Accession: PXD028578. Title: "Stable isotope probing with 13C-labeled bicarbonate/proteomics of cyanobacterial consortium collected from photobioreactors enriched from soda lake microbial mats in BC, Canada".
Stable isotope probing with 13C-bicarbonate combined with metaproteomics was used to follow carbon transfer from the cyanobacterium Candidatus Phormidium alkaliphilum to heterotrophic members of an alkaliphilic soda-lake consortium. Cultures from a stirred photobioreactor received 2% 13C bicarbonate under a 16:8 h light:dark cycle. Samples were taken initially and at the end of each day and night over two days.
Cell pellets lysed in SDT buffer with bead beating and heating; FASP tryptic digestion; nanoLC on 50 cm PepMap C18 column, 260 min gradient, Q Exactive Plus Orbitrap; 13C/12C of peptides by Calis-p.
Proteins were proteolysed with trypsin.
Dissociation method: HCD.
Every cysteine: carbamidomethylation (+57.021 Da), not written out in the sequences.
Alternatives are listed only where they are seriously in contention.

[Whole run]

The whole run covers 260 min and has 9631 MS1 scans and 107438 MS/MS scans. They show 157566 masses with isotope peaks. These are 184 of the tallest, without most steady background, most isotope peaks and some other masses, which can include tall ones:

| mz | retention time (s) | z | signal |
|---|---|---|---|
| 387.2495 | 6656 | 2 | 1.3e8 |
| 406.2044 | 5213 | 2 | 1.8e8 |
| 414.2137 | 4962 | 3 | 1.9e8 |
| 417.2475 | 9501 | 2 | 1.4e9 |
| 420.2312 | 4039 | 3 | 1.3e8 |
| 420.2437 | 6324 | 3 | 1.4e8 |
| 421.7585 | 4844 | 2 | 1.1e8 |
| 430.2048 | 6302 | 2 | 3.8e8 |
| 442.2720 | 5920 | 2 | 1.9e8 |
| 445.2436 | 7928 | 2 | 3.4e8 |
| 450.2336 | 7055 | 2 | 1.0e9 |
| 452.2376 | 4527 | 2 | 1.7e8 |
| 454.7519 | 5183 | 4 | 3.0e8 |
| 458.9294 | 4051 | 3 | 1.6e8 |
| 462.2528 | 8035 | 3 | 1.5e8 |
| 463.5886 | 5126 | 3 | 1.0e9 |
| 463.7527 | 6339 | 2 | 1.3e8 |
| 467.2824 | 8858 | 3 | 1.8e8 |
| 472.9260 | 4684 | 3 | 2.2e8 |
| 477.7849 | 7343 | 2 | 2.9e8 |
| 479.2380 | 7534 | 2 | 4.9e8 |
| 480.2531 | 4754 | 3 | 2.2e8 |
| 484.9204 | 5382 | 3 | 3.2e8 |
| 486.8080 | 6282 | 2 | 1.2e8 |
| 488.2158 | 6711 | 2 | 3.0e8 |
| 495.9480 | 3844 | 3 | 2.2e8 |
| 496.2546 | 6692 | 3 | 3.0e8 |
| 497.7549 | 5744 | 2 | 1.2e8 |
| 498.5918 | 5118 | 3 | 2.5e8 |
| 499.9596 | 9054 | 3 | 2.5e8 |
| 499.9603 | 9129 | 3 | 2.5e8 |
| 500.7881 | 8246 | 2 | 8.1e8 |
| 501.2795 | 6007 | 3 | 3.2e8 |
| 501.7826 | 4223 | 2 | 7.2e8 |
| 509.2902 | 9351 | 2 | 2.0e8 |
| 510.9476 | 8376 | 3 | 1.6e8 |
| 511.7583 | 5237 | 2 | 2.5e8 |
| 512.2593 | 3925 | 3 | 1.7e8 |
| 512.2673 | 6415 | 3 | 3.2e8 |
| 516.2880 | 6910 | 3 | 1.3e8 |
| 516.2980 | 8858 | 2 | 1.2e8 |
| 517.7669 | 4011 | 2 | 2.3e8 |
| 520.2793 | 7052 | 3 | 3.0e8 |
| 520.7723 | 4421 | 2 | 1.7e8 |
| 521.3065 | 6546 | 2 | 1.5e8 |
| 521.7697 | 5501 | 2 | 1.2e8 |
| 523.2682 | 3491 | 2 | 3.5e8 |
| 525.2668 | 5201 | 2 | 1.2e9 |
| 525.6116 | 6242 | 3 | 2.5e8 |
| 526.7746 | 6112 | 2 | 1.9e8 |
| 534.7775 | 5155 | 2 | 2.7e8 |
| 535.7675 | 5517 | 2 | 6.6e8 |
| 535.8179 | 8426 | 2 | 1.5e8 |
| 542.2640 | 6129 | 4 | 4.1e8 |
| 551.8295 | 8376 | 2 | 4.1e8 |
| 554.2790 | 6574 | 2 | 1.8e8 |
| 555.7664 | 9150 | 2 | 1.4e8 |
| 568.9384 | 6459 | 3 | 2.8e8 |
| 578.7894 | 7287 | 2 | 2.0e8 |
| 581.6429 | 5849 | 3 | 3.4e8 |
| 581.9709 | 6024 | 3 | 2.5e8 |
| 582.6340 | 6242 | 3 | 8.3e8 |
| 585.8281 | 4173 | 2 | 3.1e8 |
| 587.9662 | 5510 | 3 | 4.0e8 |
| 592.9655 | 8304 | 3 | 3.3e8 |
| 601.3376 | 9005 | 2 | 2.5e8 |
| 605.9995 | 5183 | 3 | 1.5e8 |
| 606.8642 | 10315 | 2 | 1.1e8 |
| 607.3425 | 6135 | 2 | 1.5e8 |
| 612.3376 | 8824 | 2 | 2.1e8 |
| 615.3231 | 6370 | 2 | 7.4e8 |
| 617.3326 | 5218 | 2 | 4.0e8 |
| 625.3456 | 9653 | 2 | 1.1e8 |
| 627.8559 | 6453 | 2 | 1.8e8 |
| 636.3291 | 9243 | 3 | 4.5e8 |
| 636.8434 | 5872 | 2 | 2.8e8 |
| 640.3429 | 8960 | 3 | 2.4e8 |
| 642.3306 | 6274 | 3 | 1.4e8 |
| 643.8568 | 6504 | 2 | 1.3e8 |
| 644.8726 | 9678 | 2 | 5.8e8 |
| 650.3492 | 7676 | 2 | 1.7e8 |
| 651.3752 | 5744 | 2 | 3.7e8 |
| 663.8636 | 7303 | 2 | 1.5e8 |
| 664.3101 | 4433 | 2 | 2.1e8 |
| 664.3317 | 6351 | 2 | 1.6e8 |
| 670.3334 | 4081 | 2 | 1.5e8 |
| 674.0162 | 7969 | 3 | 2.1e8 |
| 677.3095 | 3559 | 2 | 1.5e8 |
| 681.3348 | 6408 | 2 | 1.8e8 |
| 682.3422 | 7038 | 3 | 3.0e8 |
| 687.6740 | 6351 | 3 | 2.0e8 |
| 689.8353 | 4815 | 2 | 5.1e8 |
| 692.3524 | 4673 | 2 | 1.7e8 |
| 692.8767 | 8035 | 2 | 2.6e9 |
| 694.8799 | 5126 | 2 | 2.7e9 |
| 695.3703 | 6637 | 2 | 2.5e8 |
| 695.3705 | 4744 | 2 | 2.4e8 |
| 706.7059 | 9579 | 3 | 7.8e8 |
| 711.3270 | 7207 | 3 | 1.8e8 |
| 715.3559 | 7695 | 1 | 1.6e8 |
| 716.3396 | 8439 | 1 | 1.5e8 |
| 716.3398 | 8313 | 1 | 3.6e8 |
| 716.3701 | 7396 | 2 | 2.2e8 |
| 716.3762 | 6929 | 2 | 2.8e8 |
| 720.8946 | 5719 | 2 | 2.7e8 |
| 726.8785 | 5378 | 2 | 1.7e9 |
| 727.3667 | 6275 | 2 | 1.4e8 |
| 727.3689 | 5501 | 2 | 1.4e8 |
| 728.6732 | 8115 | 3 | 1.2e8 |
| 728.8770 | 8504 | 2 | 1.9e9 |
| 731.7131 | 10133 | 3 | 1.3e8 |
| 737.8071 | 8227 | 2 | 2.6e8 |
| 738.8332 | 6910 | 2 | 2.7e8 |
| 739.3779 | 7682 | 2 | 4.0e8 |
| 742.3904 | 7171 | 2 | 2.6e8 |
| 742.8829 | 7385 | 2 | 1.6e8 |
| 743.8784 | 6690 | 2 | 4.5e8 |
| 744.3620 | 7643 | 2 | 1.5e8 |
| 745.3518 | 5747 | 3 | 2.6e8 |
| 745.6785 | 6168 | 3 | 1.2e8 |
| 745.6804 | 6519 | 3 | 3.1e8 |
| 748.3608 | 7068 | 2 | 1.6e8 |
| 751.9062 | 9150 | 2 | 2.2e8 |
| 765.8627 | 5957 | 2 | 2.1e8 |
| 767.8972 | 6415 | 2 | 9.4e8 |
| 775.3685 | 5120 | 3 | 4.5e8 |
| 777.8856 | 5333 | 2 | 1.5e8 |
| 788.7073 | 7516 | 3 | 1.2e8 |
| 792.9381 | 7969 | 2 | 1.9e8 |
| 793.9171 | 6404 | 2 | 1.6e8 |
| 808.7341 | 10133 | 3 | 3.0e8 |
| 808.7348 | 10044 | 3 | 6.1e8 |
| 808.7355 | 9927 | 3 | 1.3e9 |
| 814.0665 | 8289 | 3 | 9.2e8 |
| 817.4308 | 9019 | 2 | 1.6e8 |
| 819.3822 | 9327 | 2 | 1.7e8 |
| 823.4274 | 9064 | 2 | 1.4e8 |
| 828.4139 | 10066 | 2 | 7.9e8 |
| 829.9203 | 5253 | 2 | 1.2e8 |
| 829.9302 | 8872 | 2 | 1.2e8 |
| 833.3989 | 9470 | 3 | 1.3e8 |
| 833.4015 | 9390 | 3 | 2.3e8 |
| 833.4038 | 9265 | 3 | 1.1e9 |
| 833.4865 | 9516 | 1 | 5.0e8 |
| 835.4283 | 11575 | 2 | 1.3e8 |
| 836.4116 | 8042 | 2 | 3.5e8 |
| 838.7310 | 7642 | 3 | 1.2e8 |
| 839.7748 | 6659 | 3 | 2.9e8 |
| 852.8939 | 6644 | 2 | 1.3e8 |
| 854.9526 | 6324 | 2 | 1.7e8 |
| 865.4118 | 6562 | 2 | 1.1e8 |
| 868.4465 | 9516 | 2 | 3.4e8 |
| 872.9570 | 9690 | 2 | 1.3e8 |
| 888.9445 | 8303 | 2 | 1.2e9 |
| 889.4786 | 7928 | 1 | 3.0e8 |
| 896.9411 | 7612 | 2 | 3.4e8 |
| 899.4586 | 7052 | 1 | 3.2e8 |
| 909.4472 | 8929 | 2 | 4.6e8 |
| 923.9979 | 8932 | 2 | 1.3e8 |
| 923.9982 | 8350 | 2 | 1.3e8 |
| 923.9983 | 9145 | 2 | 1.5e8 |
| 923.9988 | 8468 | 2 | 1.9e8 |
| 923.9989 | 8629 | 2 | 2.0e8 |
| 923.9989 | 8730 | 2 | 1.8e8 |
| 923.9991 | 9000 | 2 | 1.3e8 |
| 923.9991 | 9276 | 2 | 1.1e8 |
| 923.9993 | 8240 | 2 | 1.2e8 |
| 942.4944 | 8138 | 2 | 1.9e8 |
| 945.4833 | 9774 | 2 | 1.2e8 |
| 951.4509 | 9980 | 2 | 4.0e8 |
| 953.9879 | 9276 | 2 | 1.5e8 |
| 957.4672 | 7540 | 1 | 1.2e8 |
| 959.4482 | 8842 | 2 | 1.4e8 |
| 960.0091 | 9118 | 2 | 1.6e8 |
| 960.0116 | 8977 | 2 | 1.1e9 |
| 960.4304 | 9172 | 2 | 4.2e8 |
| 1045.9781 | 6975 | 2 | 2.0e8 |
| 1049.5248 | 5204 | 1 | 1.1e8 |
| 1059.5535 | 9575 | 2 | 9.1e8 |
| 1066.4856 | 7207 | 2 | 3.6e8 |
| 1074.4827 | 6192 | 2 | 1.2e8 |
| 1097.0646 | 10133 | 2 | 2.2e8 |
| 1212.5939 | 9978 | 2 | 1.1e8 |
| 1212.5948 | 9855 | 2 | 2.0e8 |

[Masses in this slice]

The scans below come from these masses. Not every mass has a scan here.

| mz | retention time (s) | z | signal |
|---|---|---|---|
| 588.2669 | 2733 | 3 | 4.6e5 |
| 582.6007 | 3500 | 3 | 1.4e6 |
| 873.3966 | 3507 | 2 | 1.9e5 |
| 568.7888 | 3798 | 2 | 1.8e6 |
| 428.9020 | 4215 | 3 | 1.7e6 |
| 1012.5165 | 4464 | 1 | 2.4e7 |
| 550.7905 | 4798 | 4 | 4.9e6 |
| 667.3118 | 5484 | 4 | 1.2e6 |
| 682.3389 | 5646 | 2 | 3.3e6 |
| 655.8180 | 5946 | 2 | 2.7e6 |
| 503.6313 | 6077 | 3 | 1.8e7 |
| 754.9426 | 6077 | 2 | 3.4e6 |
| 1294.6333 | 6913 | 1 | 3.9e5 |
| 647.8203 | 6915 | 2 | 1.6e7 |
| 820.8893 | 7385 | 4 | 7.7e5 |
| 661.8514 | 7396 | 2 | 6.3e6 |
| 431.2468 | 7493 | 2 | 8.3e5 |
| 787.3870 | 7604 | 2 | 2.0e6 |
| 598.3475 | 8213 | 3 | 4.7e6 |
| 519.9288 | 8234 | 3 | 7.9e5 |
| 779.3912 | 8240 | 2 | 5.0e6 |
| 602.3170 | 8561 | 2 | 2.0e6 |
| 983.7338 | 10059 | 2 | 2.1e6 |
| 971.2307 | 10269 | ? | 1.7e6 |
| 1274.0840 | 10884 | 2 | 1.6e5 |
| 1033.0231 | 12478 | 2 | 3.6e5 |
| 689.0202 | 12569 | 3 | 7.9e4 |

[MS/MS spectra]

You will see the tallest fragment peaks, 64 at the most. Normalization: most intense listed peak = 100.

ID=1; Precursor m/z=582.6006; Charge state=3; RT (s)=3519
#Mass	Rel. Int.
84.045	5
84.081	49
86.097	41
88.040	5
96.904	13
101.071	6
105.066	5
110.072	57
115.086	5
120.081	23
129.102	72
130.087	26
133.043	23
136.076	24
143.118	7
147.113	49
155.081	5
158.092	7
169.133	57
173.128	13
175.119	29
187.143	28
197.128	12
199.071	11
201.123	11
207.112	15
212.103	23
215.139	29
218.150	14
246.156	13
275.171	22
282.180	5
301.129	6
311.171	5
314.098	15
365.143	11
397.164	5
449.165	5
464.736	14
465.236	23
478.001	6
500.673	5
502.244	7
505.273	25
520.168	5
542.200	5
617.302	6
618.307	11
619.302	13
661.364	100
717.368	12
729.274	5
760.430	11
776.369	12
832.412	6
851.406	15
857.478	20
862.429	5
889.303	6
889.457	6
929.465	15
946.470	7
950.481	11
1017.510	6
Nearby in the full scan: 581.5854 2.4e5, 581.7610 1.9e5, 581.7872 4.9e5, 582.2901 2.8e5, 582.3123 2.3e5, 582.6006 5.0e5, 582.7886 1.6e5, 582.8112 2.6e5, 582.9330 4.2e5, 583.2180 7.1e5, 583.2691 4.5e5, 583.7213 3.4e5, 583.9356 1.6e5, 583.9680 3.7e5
Likeliest peptide: VCHMNSCPVGVTTQR
Certainty: high, 99%
Next best: none
Interpreted peaks: 661.36 y6, 110.07 imm(H), 175.12 y1, 505.27 y4, 133.04 imm(C(cam)), 857.48 y8, 365.14 b6^2+, 760.43 y7, 158.09 y1-NH3, 889.30 b7, 101.07 imm(Q), 1017.51 y9, 84.05 imm(Q-NH3), 397.16 b3, 729.27 b6

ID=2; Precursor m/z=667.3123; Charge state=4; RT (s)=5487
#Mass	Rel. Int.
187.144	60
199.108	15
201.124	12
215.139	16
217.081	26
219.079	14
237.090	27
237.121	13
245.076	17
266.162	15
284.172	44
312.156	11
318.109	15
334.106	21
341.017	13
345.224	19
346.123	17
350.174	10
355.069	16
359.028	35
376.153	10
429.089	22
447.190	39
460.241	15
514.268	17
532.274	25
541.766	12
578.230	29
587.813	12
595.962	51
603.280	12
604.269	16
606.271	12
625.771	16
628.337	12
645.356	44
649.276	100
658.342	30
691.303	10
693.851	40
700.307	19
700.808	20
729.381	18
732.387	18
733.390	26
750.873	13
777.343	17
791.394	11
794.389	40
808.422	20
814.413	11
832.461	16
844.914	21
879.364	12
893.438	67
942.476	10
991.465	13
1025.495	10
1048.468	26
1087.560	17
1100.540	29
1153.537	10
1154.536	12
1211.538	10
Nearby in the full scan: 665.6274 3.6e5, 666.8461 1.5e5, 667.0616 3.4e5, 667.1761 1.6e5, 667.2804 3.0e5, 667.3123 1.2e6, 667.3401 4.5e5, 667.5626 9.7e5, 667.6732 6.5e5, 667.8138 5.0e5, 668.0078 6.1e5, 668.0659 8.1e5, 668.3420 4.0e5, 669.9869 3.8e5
Likeliest peptide: KSTNTLYTDELSTYGSDDKFDHK selected as M+1
Certainty: fairly high, 90%
Next best: none
Interpreted peaks: 284.17 y2, 645.36 b6, 1048.47 y9, 532.27 b5, 700.81 y12^2+ isotope, 808.42 b7, 700.31 y12^2+, 346.12 int(TDE), 514.27 b5-H2O, 266.16 y2-H2O, 199.11 b2-NH3, 1154.54 b10 isotope, 606.27 y10^2+, 628.34 b6-NH3, 791.39 b7-NH3, 1153.54 b10, 691.30 y12-H2O^2+, 1211.54 y10

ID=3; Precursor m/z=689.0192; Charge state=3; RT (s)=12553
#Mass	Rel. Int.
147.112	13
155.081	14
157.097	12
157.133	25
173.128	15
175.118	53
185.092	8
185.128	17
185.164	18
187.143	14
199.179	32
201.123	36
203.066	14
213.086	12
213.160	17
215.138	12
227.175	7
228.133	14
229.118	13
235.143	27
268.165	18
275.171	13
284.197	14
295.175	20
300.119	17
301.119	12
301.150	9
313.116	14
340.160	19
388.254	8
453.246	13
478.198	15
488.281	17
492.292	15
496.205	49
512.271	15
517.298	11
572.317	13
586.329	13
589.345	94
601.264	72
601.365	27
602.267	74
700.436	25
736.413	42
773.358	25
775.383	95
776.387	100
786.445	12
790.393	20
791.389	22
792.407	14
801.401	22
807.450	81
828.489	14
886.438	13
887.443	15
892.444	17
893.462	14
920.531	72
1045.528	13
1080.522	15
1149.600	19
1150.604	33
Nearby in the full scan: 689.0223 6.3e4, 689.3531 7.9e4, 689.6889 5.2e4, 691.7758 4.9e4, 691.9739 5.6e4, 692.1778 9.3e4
Likeliest peptide: YVFGLPGEENMQVLEALR
Certainty: fairly high, 90%
Next best: none
Interpreted peaks: 175.12 y1, 601.37 y5, 235.14 a2, 700.44 y6, 488.28 y4, 828.49 y7

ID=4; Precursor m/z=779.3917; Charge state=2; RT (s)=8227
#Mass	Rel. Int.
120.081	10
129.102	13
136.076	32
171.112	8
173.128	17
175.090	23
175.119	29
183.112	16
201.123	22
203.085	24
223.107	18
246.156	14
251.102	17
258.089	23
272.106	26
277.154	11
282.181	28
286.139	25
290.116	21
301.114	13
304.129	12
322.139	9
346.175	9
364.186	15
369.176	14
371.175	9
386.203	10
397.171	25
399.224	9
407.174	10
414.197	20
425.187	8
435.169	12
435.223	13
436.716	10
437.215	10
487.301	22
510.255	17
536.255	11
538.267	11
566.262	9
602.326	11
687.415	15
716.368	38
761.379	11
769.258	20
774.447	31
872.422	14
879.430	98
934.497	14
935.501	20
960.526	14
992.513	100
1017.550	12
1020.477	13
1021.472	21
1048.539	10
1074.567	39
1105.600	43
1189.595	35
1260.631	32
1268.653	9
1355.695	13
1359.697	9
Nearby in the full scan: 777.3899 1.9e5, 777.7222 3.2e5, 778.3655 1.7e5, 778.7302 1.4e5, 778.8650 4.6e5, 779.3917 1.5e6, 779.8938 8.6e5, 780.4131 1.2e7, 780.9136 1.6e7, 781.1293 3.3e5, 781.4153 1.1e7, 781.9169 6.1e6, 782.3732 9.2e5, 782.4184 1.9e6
Likeliest peptide: MASYLLYNDQLAR
Certainty: high, 99%
Next best: none
Interpreted peaks: 992.51 y8, 879.43 y7, 1105.60 y9, 716.37 y6, 136.08 imm(Y), 175.12 y1, 272.11 b3-H2O, 203.09 b2, 175.09 a2, 487.30 y4, 290.12 b3, 223.11 int(SY-CO), 251.10 int(SY), 364.19 int(SYL), 246.16 y2, 435.22 int(ASYL), 1355.70 y11, 304.13 int(ASY-H2O), 435.17 b4-H2O, 538.27 a5, 277.15 int(YL), 602.33 y5, 1268.65 y10, 346.18 int(SYL-H2O), 322.14 int(ASY), 566.26 b5

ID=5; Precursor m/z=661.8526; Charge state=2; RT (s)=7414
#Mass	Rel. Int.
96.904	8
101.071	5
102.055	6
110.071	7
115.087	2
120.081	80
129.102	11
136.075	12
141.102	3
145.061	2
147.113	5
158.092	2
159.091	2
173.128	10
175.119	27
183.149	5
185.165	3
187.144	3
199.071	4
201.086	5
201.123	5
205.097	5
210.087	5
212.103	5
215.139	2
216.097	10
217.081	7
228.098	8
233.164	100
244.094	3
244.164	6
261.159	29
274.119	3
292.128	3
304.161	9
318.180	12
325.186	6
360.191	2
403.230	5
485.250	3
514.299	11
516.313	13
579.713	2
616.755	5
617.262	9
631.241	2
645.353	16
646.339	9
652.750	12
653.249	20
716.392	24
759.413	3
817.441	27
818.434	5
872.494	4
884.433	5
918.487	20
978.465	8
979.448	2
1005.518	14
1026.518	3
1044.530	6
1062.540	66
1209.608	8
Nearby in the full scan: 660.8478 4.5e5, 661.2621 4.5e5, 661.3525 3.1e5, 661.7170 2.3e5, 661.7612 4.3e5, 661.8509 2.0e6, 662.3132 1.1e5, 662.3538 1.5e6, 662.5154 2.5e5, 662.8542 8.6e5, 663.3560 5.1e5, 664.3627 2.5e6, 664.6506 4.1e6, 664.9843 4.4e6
Likeliest peptide: LFGSTTAELVER
Certainty: high, 99%
Next best: none
Interpreted peaks: 233.16 a2, 120.08 imm(F), 1062.54 y10, 261.16 b2, 817.44 y7, 175.12 y1, 716.39 y6, 918.49 y8, 645.35 y5, 1005.52 y9, 516.31 y4, 318.18 b3, 304.16 y2, 1209.61 y11, 1044.53 y10-H2O, 102.06 imm(E), 403.23 y3, 201.09 int(AE), 205.10 int(FG), 274.12 int(FGS-H2O), 292.13 int(FGS), 158.09 y1-NH3, 145.06 int(GS)

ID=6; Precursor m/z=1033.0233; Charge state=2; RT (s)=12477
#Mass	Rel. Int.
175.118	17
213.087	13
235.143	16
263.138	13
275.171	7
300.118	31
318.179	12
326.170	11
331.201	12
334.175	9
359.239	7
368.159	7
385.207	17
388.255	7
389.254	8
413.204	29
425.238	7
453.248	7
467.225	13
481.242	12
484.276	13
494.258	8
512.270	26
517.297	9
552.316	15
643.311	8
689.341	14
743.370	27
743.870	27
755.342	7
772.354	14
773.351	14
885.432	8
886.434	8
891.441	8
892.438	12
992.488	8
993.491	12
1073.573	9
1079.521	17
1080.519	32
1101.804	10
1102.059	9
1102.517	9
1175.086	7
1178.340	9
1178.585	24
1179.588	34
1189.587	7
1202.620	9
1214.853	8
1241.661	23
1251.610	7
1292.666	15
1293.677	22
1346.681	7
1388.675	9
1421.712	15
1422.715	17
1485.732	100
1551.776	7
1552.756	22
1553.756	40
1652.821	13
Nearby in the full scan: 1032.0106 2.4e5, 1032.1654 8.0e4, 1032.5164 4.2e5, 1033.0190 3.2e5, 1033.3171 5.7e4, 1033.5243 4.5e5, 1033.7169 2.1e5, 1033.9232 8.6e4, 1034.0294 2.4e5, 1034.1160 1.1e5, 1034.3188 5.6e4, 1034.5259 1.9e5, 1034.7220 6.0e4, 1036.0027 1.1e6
Likeliest peptide: YVFGLPGEENMQVLEALR
Certainty: fairly high, 90%
Next best: none
Interpreted peaks: 1485.73 y13, 743.87 y13^2+ isotope, 743.37 y13^2+, 175.12 y1, 235.14 a2, 467.23 b4, 263.14 b2, 318.18 int(FGL), 1073.57 y9, 1202.62 y10, 1388.68 y12, 359.24 y3

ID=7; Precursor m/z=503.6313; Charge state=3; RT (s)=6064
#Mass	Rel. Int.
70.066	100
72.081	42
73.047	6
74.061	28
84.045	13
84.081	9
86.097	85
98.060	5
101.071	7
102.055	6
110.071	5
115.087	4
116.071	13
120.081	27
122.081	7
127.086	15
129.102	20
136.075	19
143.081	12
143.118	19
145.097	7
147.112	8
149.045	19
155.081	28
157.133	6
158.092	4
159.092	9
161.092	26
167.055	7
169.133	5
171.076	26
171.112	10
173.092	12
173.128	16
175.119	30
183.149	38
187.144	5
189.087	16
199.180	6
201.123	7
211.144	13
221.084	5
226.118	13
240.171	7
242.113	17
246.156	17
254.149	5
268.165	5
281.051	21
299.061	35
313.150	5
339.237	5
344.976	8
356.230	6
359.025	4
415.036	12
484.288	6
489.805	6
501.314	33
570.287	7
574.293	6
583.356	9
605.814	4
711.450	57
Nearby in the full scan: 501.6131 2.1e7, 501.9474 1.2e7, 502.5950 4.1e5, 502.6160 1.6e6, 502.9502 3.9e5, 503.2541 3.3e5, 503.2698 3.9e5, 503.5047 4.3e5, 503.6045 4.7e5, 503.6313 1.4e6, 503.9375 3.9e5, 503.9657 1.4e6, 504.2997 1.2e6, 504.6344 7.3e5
Likeliest peptide: TSATAVGPIPLPTKR
Certainty: fairly high, 90%
Next best: none
Interpreted peaks: 70.07 imm(P), 86.10 imm(L/I), 711.45 y6, 72.08 imm(V), 183.15 int(PI-CO), 501.31 y4, 175.12 y1, 155.08 int(GP), 74.06 a1, 161.09 a2, 171.08 b2-H2O, 143.12 int(AV-CO), 242.11 b3-H2O, 189.09 b2, 127.09 int(GP-CO), 211.14 int(PI), 173.09 int(AT), 171.11 int(AV), 84.08 imm(K-NH3), 145.10 int(AT-CO), 570.29 b7-H2O, 484.29 y4-NH3, 356.23 y6^2+, 489.81 y9^2+, 268.17 int(GPI), 254.15 int(VGP), 158.09 y1-NH3

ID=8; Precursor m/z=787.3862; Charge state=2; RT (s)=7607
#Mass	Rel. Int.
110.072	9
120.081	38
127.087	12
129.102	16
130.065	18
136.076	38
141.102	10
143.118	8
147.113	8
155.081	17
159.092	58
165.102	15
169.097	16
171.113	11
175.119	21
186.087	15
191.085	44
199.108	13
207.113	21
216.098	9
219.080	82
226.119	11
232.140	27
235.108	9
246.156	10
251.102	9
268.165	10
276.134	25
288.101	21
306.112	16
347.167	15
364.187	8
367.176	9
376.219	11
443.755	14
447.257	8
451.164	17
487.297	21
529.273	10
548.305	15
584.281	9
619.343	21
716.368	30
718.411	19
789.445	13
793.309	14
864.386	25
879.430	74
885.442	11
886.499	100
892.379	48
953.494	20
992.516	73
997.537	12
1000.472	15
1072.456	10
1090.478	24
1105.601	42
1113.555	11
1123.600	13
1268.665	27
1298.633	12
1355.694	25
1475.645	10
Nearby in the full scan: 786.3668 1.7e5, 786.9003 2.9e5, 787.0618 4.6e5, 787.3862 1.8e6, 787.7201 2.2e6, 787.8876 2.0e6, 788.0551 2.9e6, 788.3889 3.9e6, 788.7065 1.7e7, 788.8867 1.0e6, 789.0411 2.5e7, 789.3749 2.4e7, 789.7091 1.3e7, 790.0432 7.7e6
Against scan 4, the neutral mass is about 15.99 Da heavier. Shared peaks include that scan's y2, y4, y6, y7, y8, y9, y10 and y11. Moved by the same mass: that scan's b2 to 219.08, b3 to 306.11.
Likeliest peptide: M[Oxidation]ASYLLYNDQLAR
Certainty: high, 99%
Next best: none
Interpreted peaks: 219.08 b2, 879.43 y7, 992.52 y8, 191.09 a2, 1105.60 y9, 136.08 imm(Y), 716.37 y6, 1268.67 y10, 1355.69 y11, 175.12 y1, 288.10 b3-H2O, 487.30 y4, 451.16 b4-H2O, 155.08 b2-CH4SO, 306.11 b3, 246.16 y2, 364.19 int(SYL)

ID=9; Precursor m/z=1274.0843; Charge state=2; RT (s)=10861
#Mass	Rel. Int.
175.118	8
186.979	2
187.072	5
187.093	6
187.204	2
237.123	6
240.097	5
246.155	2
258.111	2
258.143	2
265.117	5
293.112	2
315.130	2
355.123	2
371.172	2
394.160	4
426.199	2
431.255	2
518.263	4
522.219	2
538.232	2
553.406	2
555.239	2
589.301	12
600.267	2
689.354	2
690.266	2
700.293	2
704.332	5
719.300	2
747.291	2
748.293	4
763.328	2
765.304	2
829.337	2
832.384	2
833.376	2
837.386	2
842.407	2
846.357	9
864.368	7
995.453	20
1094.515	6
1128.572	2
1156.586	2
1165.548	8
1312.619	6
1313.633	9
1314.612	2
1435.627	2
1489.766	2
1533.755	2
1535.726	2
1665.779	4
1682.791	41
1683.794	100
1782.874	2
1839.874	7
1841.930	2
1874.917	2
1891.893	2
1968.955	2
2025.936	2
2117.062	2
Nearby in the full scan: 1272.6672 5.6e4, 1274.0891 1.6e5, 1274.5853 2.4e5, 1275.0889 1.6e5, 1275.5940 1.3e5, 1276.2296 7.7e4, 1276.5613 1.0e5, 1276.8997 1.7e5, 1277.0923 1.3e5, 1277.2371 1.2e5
Likeliest peptide: unidentified

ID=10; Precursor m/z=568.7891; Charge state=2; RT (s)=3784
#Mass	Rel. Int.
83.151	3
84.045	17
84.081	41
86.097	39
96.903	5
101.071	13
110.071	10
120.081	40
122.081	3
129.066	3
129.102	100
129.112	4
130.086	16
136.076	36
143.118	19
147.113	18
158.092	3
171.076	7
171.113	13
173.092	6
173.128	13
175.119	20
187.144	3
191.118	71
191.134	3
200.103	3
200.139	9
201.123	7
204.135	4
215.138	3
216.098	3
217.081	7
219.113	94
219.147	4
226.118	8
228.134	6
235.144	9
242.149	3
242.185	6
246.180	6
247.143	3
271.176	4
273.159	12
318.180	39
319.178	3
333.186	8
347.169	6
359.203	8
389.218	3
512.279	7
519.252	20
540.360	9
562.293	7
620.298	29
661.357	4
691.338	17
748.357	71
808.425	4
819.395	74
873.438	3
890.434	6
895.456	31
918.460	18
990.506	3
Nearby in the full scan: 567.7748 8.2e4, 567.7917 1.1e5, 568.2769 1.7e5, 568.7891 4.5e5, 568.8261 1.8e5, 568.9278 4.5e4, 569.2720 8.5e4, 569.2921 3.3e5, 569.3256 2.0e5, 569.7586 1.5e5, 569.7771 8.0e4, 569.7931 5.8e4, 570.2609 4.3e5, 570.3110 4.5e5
Likeliest peptide: AFVAGATGETGR
Certainty: high, 99%
Next best: none
Interpreted peaks: 219.11 b2, 819.40 y9, 748.36 y8, 191.12 a2, 120.08 imm(F), 318.18 b3, 620.30 y6, 175.12 y1, 519.25 y5, 143.12 int(VA-CO), 918.46 y10, 84.05 imm(E-H2O), 691.34 y7, 101.07 int(AG-CO), 171.11 int(VA), 333.19 y3, 228.13 int(VAG), 173.09 int(AT), 129.11 imm(R), 219.15 int(FV-CO), 200.10 int(AGA), 247.14 int(FV), 129.07 int(AG), 389.22 b4, 158.09 y1-NH3

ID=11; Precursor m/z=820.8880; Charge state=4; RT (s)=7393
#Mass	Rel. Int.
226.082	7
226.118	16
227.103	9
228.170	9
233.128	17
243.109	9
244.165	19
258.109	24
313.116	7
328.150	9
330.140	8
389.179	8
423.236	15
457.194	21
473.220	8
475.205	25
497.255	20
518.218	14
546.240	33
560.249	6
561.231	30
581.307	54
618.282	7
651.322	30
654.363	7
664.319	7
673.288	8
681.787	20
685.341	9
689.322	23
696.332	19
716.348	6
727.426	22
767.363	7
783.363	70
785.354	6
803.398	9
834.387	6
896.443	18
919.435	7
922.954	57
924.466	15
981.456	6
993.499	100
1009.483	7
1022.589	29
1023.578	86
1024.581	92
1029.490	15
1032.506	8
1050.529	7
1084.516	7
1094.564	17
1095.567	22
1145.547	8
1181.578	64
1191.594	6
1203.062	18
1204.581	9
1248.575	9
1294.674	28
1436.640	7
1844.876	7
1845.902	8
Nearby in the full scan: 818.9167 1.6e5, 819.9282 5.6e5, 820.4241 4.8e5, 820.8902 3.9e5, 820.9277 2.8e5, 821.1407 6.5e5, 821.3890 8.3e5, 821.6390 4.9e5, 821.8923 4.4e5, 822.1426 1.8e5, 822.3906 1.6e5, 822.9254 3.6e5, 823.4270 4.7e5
Likeliest peptide: STSNQMVKPYQGDPQMGHLSTPISDSAFTR
Certainty: fairly high, 90%
Next best: none
Interpreted peaks: 993.50 y9, 783.36 y7, 1181.58 y11, 922.95 y17^2+, 581.31 y5, 561.23 int(PYQGD), 1294.67 y12, 258.11 b3-H2O, 1095.57 y10 isotope, 497.26 y9^2+, 696.33 y6, 1203.06 y22^2+, 896.44 y8, 1094.56 y10, 226.12 int(PQ), 423.24 y3, 518.22 b5, 228.17 int(VK), 243.11 int(NQ), 330.14 int(SNQ), 389.18 int(PYQ), 1145.55 y21-H2O^2+, 473.22 int(NQMV), 664.32 int(PQMGHL), 1436.64 b13, 1844.88 y17, 767.36 b14^2+

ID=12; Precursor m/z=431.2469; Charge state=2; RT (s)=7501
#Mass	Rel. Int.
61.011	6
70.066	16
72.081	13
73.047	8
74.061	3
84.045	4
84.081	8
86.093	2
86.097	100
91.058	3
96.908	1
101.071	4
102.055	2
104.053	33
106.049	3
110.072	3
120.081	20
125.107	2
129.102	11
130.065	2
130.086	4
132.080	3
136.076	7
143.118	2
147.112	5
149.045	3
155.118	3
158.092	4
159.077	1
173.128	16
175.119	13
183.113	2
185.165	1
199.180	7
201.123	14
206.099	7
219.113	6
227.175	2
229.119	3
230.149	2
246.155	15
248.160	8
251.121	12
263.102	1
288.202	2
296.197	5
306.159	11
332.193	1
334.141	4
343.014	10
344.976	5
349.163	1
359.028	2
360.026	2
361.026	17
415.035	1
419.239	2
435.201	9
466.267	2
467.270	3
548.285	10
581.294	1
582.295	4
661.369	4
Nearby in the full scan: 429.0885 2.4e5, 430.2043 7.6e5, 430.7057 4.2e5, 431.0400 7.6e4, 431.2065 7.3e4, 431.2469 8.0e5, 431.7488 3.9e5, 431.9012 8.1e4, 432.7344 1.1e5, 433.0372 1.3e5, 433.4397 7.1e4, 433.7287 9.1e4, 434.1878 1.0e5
Likeliest peptide: no peptide assigned

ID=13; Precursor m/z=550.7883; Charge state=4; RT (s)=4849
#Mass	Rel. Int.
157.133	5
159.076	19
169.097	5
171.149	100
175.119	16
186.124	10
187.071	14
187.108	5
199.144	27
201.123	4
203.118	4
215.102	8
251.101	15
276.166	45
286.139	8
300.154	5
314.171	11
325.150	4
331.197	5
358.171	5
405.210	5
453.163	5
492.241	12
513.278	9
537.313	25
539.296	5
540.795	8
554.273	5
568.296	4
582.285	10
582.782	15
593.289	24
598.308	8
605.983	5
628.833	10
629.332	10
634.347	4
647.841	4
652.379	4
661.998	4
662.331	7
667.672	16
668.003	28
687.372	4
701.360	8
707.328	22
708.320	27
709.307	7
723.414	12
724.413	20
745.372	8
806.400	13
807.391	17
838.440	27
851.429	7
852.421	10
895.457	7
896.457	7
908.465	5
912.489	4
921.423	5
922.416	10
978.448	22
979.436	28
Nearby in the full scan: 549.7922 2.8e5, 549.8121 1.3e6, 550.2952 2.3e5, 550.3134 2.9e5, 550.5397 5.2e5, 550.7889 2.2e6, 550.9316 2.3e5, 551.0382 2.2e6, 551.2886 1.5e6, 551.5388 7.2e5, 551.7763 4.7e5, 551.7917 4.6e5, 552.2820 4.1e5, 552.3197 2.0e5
Likeliest peptide: no peptide assigned

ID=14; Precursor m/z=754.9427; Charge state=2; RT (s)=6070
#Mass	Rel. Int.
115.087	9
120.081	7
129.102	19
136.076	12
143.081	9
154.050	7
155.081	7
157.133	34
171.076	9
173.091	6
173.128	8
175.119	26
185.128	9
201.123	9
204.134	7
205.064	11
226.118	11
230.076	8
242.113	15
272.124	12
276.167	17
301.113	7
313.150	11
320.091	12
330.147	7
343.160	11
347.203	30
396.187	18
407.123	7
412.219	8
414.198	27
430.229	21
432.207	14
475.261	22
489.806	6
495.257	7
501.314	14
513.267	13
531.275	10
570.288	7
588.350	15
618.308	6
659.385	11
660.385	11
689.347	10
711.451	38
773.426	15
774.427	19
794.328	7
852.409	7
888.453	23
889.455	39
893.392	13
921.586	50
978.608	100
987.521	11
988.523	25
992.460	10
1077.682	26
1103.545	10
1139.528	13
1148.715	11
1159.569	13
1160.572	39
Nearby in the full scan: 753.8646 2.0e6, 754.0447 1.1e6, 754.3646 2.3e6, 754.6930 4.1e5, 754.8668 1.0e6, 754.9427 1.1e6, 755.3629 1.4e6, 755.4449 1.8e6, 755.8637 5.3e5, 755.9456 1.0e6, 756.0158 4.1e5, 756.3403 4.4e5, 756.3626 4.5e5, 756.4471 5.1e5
Same neutral mass as scan 7, in a different charge state and at about the same time. Shared peaks include scan 7's y1, y4, y6 and y9^2+.
Likeliest peptide: TSATAVGPIPLPTKR
Certainty: high, 99%
Next best: none
Interpreted peaks: 978.61 y9, 921.59 y8, 711.45 y6, 414.20 b5-H2O, 1077.68 y10, 175.12 y1, 242.11 b3-H2O, 432.21 b5, 501.31 y4, 513.27 b6-H2O, 343.16 b4-H2O, 1148.72 y11, 531.28 b6, 171.08 b2-H2O, 570.29 b7-H2O, 489.81 y9^2+

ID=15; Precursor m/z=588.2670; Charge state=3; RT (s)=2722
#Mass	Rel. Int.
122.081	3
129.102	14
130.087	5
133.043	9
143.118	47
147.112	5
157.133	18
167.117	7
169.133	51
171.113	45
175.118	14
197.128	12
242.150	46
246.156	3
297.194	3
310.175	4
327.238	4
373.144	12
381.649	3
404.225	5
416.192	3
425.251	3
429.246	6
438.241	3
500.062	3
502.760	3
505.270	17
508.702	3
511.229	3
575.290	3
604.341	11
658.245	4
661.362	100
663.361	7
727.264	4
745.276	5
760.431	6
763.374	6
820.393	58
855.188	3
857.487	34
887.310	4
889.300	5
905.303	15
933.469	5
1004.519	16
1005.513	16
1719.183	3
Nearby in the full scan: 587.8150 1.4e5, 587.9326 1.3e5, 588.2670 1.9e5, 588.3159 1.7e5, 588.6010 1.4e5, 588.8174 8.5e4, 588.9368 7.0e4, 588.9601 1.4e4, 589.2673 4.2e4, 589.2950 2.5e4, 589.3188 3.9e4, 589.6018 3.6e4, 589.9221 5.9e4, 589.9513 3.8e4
Likeliest peptide: VCHM[Oxidation]NSCPVGVTTQR selected as M+1
Certainty: high, 99%
Next best: none
Interpreted peaks: 661.36 y6, 857.49 y8, 505.27 y4, 905.30 b7, 175.12 y1, 373.14 b6^2+, 604.34 y5, 133.04 imm(C(cam)), 760.43 y7, 429.25 y8^2+, 745.28 b6, 404.23 y3, 727.26 b6-H2O, 658.25 b5

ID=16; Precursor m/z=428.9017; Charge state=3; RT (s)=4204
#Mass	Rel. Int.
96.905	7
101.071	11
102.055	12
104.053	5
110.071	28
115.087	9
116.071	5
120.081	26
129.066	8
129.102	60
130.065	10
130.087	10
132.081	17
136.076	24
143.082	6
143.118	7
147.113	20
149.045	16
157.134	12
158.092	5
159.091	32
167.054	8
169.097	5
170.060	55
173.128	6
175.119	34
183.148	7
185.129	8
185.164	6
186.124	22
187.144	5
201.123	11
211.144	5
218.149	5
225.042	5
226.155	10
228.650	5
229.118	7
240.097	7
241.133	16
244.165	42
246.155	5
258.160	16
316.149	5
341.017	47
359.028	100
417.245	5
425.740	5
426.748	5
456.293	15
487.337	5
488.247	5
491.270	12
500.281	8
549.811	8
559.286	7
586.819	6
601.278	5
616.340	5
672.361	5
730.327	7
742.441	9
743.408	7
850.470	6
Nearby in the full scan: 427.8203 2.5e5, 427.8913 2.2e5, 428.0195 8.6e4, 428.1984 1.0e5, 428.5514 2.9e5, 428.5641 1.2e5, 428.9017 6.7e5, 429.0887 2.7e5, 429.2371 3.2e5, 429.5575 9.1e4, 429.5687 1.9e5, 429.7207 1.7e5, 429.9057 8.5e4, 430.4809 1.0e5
Likeliest peptide: no reliable match

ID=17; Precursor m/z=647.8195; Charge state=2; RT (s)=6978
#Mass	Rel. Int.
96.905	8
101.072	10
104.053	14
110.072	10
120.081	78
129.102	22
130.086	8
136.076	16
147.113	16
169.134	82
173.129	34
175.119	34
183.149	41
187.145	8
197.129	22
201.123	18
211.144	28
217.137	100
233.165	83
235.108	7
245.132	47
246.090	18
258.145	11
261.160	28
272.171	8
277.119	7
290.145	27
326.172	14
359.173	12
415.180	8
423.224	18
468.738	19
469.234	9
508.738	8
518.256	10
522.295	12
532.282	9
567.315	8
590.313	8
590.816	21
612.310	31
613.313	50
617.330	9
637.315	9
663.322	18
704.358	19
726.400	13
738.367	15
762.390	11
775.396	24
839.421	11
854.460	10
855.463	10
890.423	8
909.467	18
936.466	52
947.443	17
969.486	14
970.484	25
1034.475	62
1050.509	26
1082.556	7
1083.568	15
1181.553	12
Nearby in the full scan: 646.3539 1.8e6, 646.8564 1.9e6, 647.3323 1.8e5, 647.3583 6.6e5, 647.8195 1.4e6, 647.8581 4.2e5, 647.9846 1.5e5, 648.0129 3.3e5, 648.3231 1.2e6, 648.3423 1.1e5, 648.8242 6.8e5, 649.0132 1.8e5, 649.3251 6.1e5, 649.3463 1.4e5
Likeliest peptide: IMNPTTDVFEK
Certainty: high, 99%
Next best: none
Interpreted peaks: 217.14 a2, 120.08 imm(F), 936.47 y8, 245.13 b2, 1050.51 y9, 129.10 y1-H2O, 468.74 y8^2+, 423.22 y3, 147.11 y1, 738.37 y6, 104.05 imm(M), 522.30 y4, 359.17 b3, 1181.55 y10, 839.42 y7, 258.15 y2-H2O, 637.32 y5, 415.18 int(PTTD), 130.09 y1-NH3

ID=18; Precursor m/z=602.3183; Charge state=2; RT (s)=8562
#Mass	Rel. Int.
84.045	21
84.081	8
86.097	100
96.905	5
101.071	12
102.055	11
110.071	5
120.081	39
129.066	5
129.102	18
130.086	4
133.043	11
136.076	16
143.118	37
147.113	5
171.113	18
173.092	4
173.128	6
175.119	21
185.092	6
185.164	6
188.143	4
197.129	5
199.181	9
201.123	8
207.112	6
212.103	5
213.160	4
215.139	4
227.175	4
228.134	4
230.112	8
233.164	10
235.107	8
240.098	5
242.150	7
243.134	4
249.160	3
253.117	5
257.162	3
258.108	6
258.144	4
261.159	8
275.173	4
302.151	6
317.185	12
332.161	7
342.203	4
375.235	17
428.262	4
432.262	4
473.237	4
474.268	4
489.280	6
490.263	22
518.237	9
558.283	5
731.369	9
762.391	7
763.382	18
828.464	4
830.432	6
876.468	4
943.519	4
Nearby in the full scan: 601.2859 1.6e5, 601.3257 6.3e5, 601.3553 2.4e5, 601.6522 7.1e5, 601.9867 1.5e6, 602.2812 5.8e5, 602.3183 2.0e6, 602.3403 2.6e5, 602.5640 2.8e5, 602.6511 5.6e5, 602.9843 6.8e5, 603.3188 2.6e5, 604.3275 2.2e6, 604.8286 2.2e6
Likeliest peptide: TVGASLGQDSIR
Certainty: fairly high, 90%
Next best: none
Interpreted peaks: 86.10 imm(L/I), 490.26 y4, 84.05 imm(Q-NH3), 175.12 y1, 375.24 y3, 101.07 imm(Q), 201.12 b2, 173.13 a2, 228.13 int(VGA), 473.24 y4-NH3, 258.14 b3

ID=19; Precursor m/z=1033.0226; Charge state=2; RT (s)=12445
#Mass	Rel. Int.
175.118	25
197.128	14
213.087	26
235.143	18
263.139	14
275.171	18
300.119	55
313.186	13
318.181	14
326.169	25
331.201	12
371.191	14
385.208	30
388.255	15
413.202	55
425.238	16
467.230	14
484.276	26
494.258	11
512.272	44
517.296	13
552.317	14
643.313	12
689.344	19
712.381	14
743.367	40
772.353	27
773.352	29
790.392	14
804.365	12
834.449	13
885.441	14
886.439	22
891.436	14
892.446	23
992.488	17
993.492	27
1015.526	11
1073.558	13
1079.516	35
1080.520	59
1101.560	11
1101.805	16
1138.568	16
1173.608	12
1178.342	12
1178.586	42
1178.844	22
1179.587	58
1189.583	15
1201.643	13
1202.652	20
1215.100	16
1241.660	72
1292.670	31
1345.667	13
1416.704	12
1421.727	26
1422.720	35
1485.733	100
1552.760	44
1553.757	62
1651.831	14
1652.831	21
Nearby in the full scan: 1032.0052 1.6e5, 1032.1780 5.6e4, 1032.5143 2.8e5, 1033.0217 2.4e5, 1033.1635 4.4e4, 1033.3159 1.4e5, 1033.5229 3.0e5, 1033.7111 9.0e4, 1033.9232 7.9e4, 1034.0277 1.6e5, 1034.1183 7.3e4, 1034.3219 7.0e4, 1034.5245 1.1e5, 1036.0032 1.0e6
Same precursor as scan 6. The peaks in common include scan 6's b2, b4, y1, y9, y13 and y13^2+.
Likeliest peptide: YVFGLPGEENMQVLEALR
Certainty: fairly high, 90%
Next best: none
Interpreted peaks: 1485.73 y13, 743.37 y13^2+, 175.12 y1, 235.14 a2, 992.49 b9, 467.23 b4, 263.14 b2, 1073.56 y9

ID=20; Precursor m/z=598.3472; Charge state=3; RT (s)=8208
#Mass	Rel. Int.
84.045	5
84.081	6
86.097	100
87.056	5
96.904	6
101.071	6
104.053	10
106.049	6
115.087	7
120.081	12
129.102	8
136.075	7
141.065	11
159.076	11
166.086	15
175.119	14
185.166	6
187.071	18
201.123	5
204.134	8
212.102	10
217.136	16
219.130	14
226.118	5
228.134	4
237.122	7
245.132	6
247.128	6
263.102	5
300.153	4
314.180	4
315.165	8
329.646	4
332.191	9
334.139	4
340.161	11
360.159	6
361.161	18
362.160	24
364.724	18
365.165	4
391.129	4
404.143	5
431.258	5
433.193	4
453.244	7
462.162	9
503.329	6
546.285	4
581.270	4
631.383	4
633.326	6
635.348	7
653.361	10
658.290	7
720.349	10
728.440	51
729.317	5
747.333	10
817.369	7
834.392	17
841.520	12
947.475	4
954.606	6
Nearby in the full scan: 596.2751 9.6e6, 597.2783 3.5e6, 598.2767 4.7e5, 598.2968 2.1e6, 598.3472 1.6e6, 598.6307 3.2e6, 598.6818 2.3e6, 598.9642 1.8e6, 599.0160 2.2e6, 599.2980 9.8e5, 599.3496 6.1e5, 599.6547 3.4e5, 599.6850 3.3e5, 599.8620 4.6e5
Likeliest peptide: ADPNQLTVILPQSLKR
Certainty: fairly high, 90%
Next best: none
Interpreted peaks: 86.10 imm(L/I), 728.44 y6, 187.07 b2, 364.72 y6^2+, 175.12 y1, 841.52 y7, 159.08 a2, 340.16 int(PNQ), 653.36 int(PNQLTV), 453.24 int(PNQL), 954.61 y8, 84.08 imm(K-NH3), 503.33 y4, 101.07 imm(Q), 87.06 imm(N), 84.05 imm(Q-NH3), 631.38 y5
Likely co-fragmented peptide: M[Oxidation]QDAITAVINSSDVQGK, charge 3, m/z 598.30; its peaks: 204.13 y2, 332.19 y3, 391.13 b3, 431.26 y4, 462.16 b4, 546.29 y5, 720.35 y7, 747.33 b7, 834.39 y8, 947.48 y9

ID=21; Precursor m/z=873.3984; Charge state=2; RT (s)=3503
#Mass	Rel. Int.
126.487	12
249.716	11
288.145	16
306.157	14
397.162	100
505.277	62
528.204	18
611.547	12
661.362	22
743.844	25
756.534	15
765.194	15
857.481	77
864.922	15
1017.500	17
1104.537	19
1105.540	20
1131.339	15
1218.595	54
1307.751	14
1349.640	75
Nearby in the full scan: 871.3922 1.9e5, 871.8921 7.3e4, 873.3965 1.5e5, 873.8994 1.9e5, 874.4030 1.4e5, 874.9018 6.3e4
Same neutral mass as scan 1, in a different charge state and at about the same time. The peaks in common include that scan's b3, y4, y6, y8 and y9.
Likeliest peptide: VCHMNSCPVGVTTQR
Certainty: high, 99%
Next best: none
Interpreted peaks: 397.16 b3, 857.48 y8, 1349.64 y12, 505.28 y4, 1218.60 y11, 743.84 y13^2+, 661.36 y6, 1105.54 y10 isotope, 1104.54 y10, 528.20 b4, 1017.50 y9

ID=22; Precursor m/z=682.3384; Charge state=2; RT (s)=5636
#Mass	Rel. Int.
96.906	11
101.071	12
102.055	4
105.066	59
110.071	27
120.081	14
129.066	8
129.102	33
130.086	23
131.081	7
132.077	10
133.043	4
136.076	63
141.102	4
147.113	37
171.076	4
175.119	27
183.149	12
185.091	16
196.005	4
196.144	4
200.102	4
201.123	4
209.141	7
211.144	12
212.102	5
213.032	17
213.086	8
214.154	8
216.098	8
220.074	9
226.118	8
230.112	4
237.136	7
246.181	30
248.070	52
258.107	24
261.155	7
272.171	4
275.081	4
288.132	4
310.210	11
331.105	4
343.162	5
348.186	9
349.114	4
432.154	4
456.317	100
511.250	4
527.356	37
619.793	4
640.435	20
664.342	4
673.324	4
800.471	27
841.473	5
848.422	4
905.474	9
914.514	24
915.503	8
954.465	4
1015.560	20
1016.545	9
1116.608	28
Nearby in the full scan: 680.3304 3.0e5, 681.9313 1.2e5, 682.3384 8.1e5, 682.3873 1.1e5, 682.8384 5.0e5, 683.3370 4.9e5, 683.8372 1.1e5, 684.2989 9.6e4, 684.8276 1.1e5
Likeliest peptide: SCTTNCLAPIVK
Certainty: high, 99%
Next best: none
Interpreted peaks: 456.32 y4, 248.07 b2, 147.11 y1, 527.36 y5, 129.10 y1-H2O, 246.18 y2, 1116.61 y10, 800.47 y7, 914.51 y8, 130.09 y1-NH3, 640.44 y6, 1015.56 y9, 211.14 int(PI), 183.15 int(PI-CO), 310.21 int(PIV), 220.07 a2, 216.10 int(TN), 349.11 b3, 133.04 imm(C(cam)), 275.08 int(NC), 432.15 b4-H2O, 331.11 b3-H2O

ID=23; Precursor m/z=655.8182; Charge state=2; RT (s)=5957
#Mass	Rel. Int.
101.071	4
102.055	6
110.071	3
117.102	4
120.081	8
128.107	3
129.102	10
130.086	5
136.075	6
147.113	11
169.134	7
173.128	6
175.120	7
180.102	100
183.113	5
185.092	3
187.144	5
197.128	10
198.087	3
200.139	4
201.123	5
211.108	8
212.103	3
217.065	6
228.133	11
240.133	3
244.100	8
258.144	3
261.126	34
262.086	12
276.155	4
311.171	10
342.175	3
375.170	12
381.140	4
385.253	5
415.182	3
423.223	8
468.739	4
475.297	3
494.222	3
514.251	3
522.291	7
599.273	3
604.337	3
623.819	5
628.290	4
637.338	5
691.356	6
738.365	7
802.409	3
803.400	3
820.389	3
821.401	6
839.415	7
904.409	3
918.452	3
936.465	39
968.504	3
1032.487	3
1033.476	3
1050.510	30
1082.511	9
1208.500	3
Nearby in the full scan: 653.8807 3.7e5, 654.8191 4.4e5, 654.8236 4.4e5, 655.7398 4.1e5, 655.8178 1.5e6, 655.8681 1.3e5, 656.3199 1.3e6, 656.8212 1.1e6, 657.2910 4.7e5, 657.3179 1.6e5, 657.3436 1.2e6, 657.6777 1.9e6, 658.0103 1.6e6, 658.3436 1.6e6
Relative to scan 17, the neutral mass is about 16.00 Da heavier. The peaks in common include that scan's y1, y3, y4, y6, y7, y8, y8^2+ and y9. Shifted by that mass: that scan's b2 to 261.13, b3 to 375.17.
Likeliest peptide: IM[Oxidation]NPTTDVFEK
Certainty: high, 99%
Next best: none
Interpreted peaks: 936.47 y8, 261.13 b2, 1050.51 y9, 375.17 b3, 147.11 y1, 129.10 y1-H2O, 311.17 b3-CH4SO, 197.13 b2-CH4SO, 423.22 y3, 120.08 imm(F), 738.37 y6, 839.42 y7, 522.29 y4, 102.06 imm(E), 821.40 y7-H2O, 130.09 y1-NH3, 623.82 precursor-CH4SO^2+, 276.16 y2, 468.74 y8^2+, 258.14 y2-H2O, 918.45 y8-H2O, 514.25 int(PTTDV), 599.27 y10^2+, 1033.48 y9-NH3, 415.18 int(PTTD)

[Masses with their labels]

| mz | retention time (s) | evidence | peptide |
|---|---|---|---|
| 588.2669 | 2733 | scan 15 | VCHM[Oxidation]NSCPVGVTTQR selected as M+1 |
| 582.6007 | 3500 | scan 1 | VCHMNSCPVGVTTQR |
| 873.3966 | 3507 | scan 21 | VCHMNSCPVGVTTQR |
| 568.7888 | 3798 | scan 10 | AFVAGATGETGR |
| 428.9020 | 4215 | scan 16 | unknown |
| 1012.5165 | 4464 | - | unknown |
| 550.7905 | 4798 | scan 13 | unknown |
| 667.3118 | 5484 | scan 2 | KSTNTLYTDELSTYGSDDKFDHK selected as M+1 |
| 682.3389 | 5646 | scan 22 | SCTTNCLAPIVK |
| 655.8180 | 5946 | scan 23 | IM[Oxidation]NPTTDVFEK |
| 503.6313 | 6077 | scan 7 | TSATAVGPIPLPTKR |
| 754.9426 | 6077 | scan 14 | TSATAVGPIPLPTKR |
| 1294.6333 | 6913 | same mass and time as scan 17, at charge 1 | IMNPTTDVFEK |
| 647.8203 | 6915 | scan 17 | IMNPTTDVFEK |
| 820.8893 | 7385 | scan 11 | STSNQMVKPYQGDPQMGHLSTPISDSAFTR |
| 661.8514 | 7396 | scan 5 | LFGSTTAELVER |
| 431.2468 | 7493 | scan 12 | unknown |
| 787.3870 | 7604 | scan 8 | M[Oxidation]ASYLLYNDQLAR |
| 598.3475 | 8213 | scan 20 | ADPNQLTVILPQSLKR |
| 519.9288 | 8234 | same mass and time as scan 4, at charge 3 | MASYLLYNDQLAR |
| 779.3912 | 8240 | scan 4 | MASYLLYNDQLAR |
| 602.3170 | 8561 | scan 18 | TVGASLGQDSIR |
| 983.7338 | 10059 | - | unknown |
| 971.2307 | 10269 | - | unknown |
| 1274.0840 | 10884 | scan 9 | unknown |
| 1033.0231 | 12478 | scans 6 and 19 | YVFGLPGEENMQVLEALR |
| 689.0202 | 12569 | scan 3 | YVFGLPGEENMQVLEALR |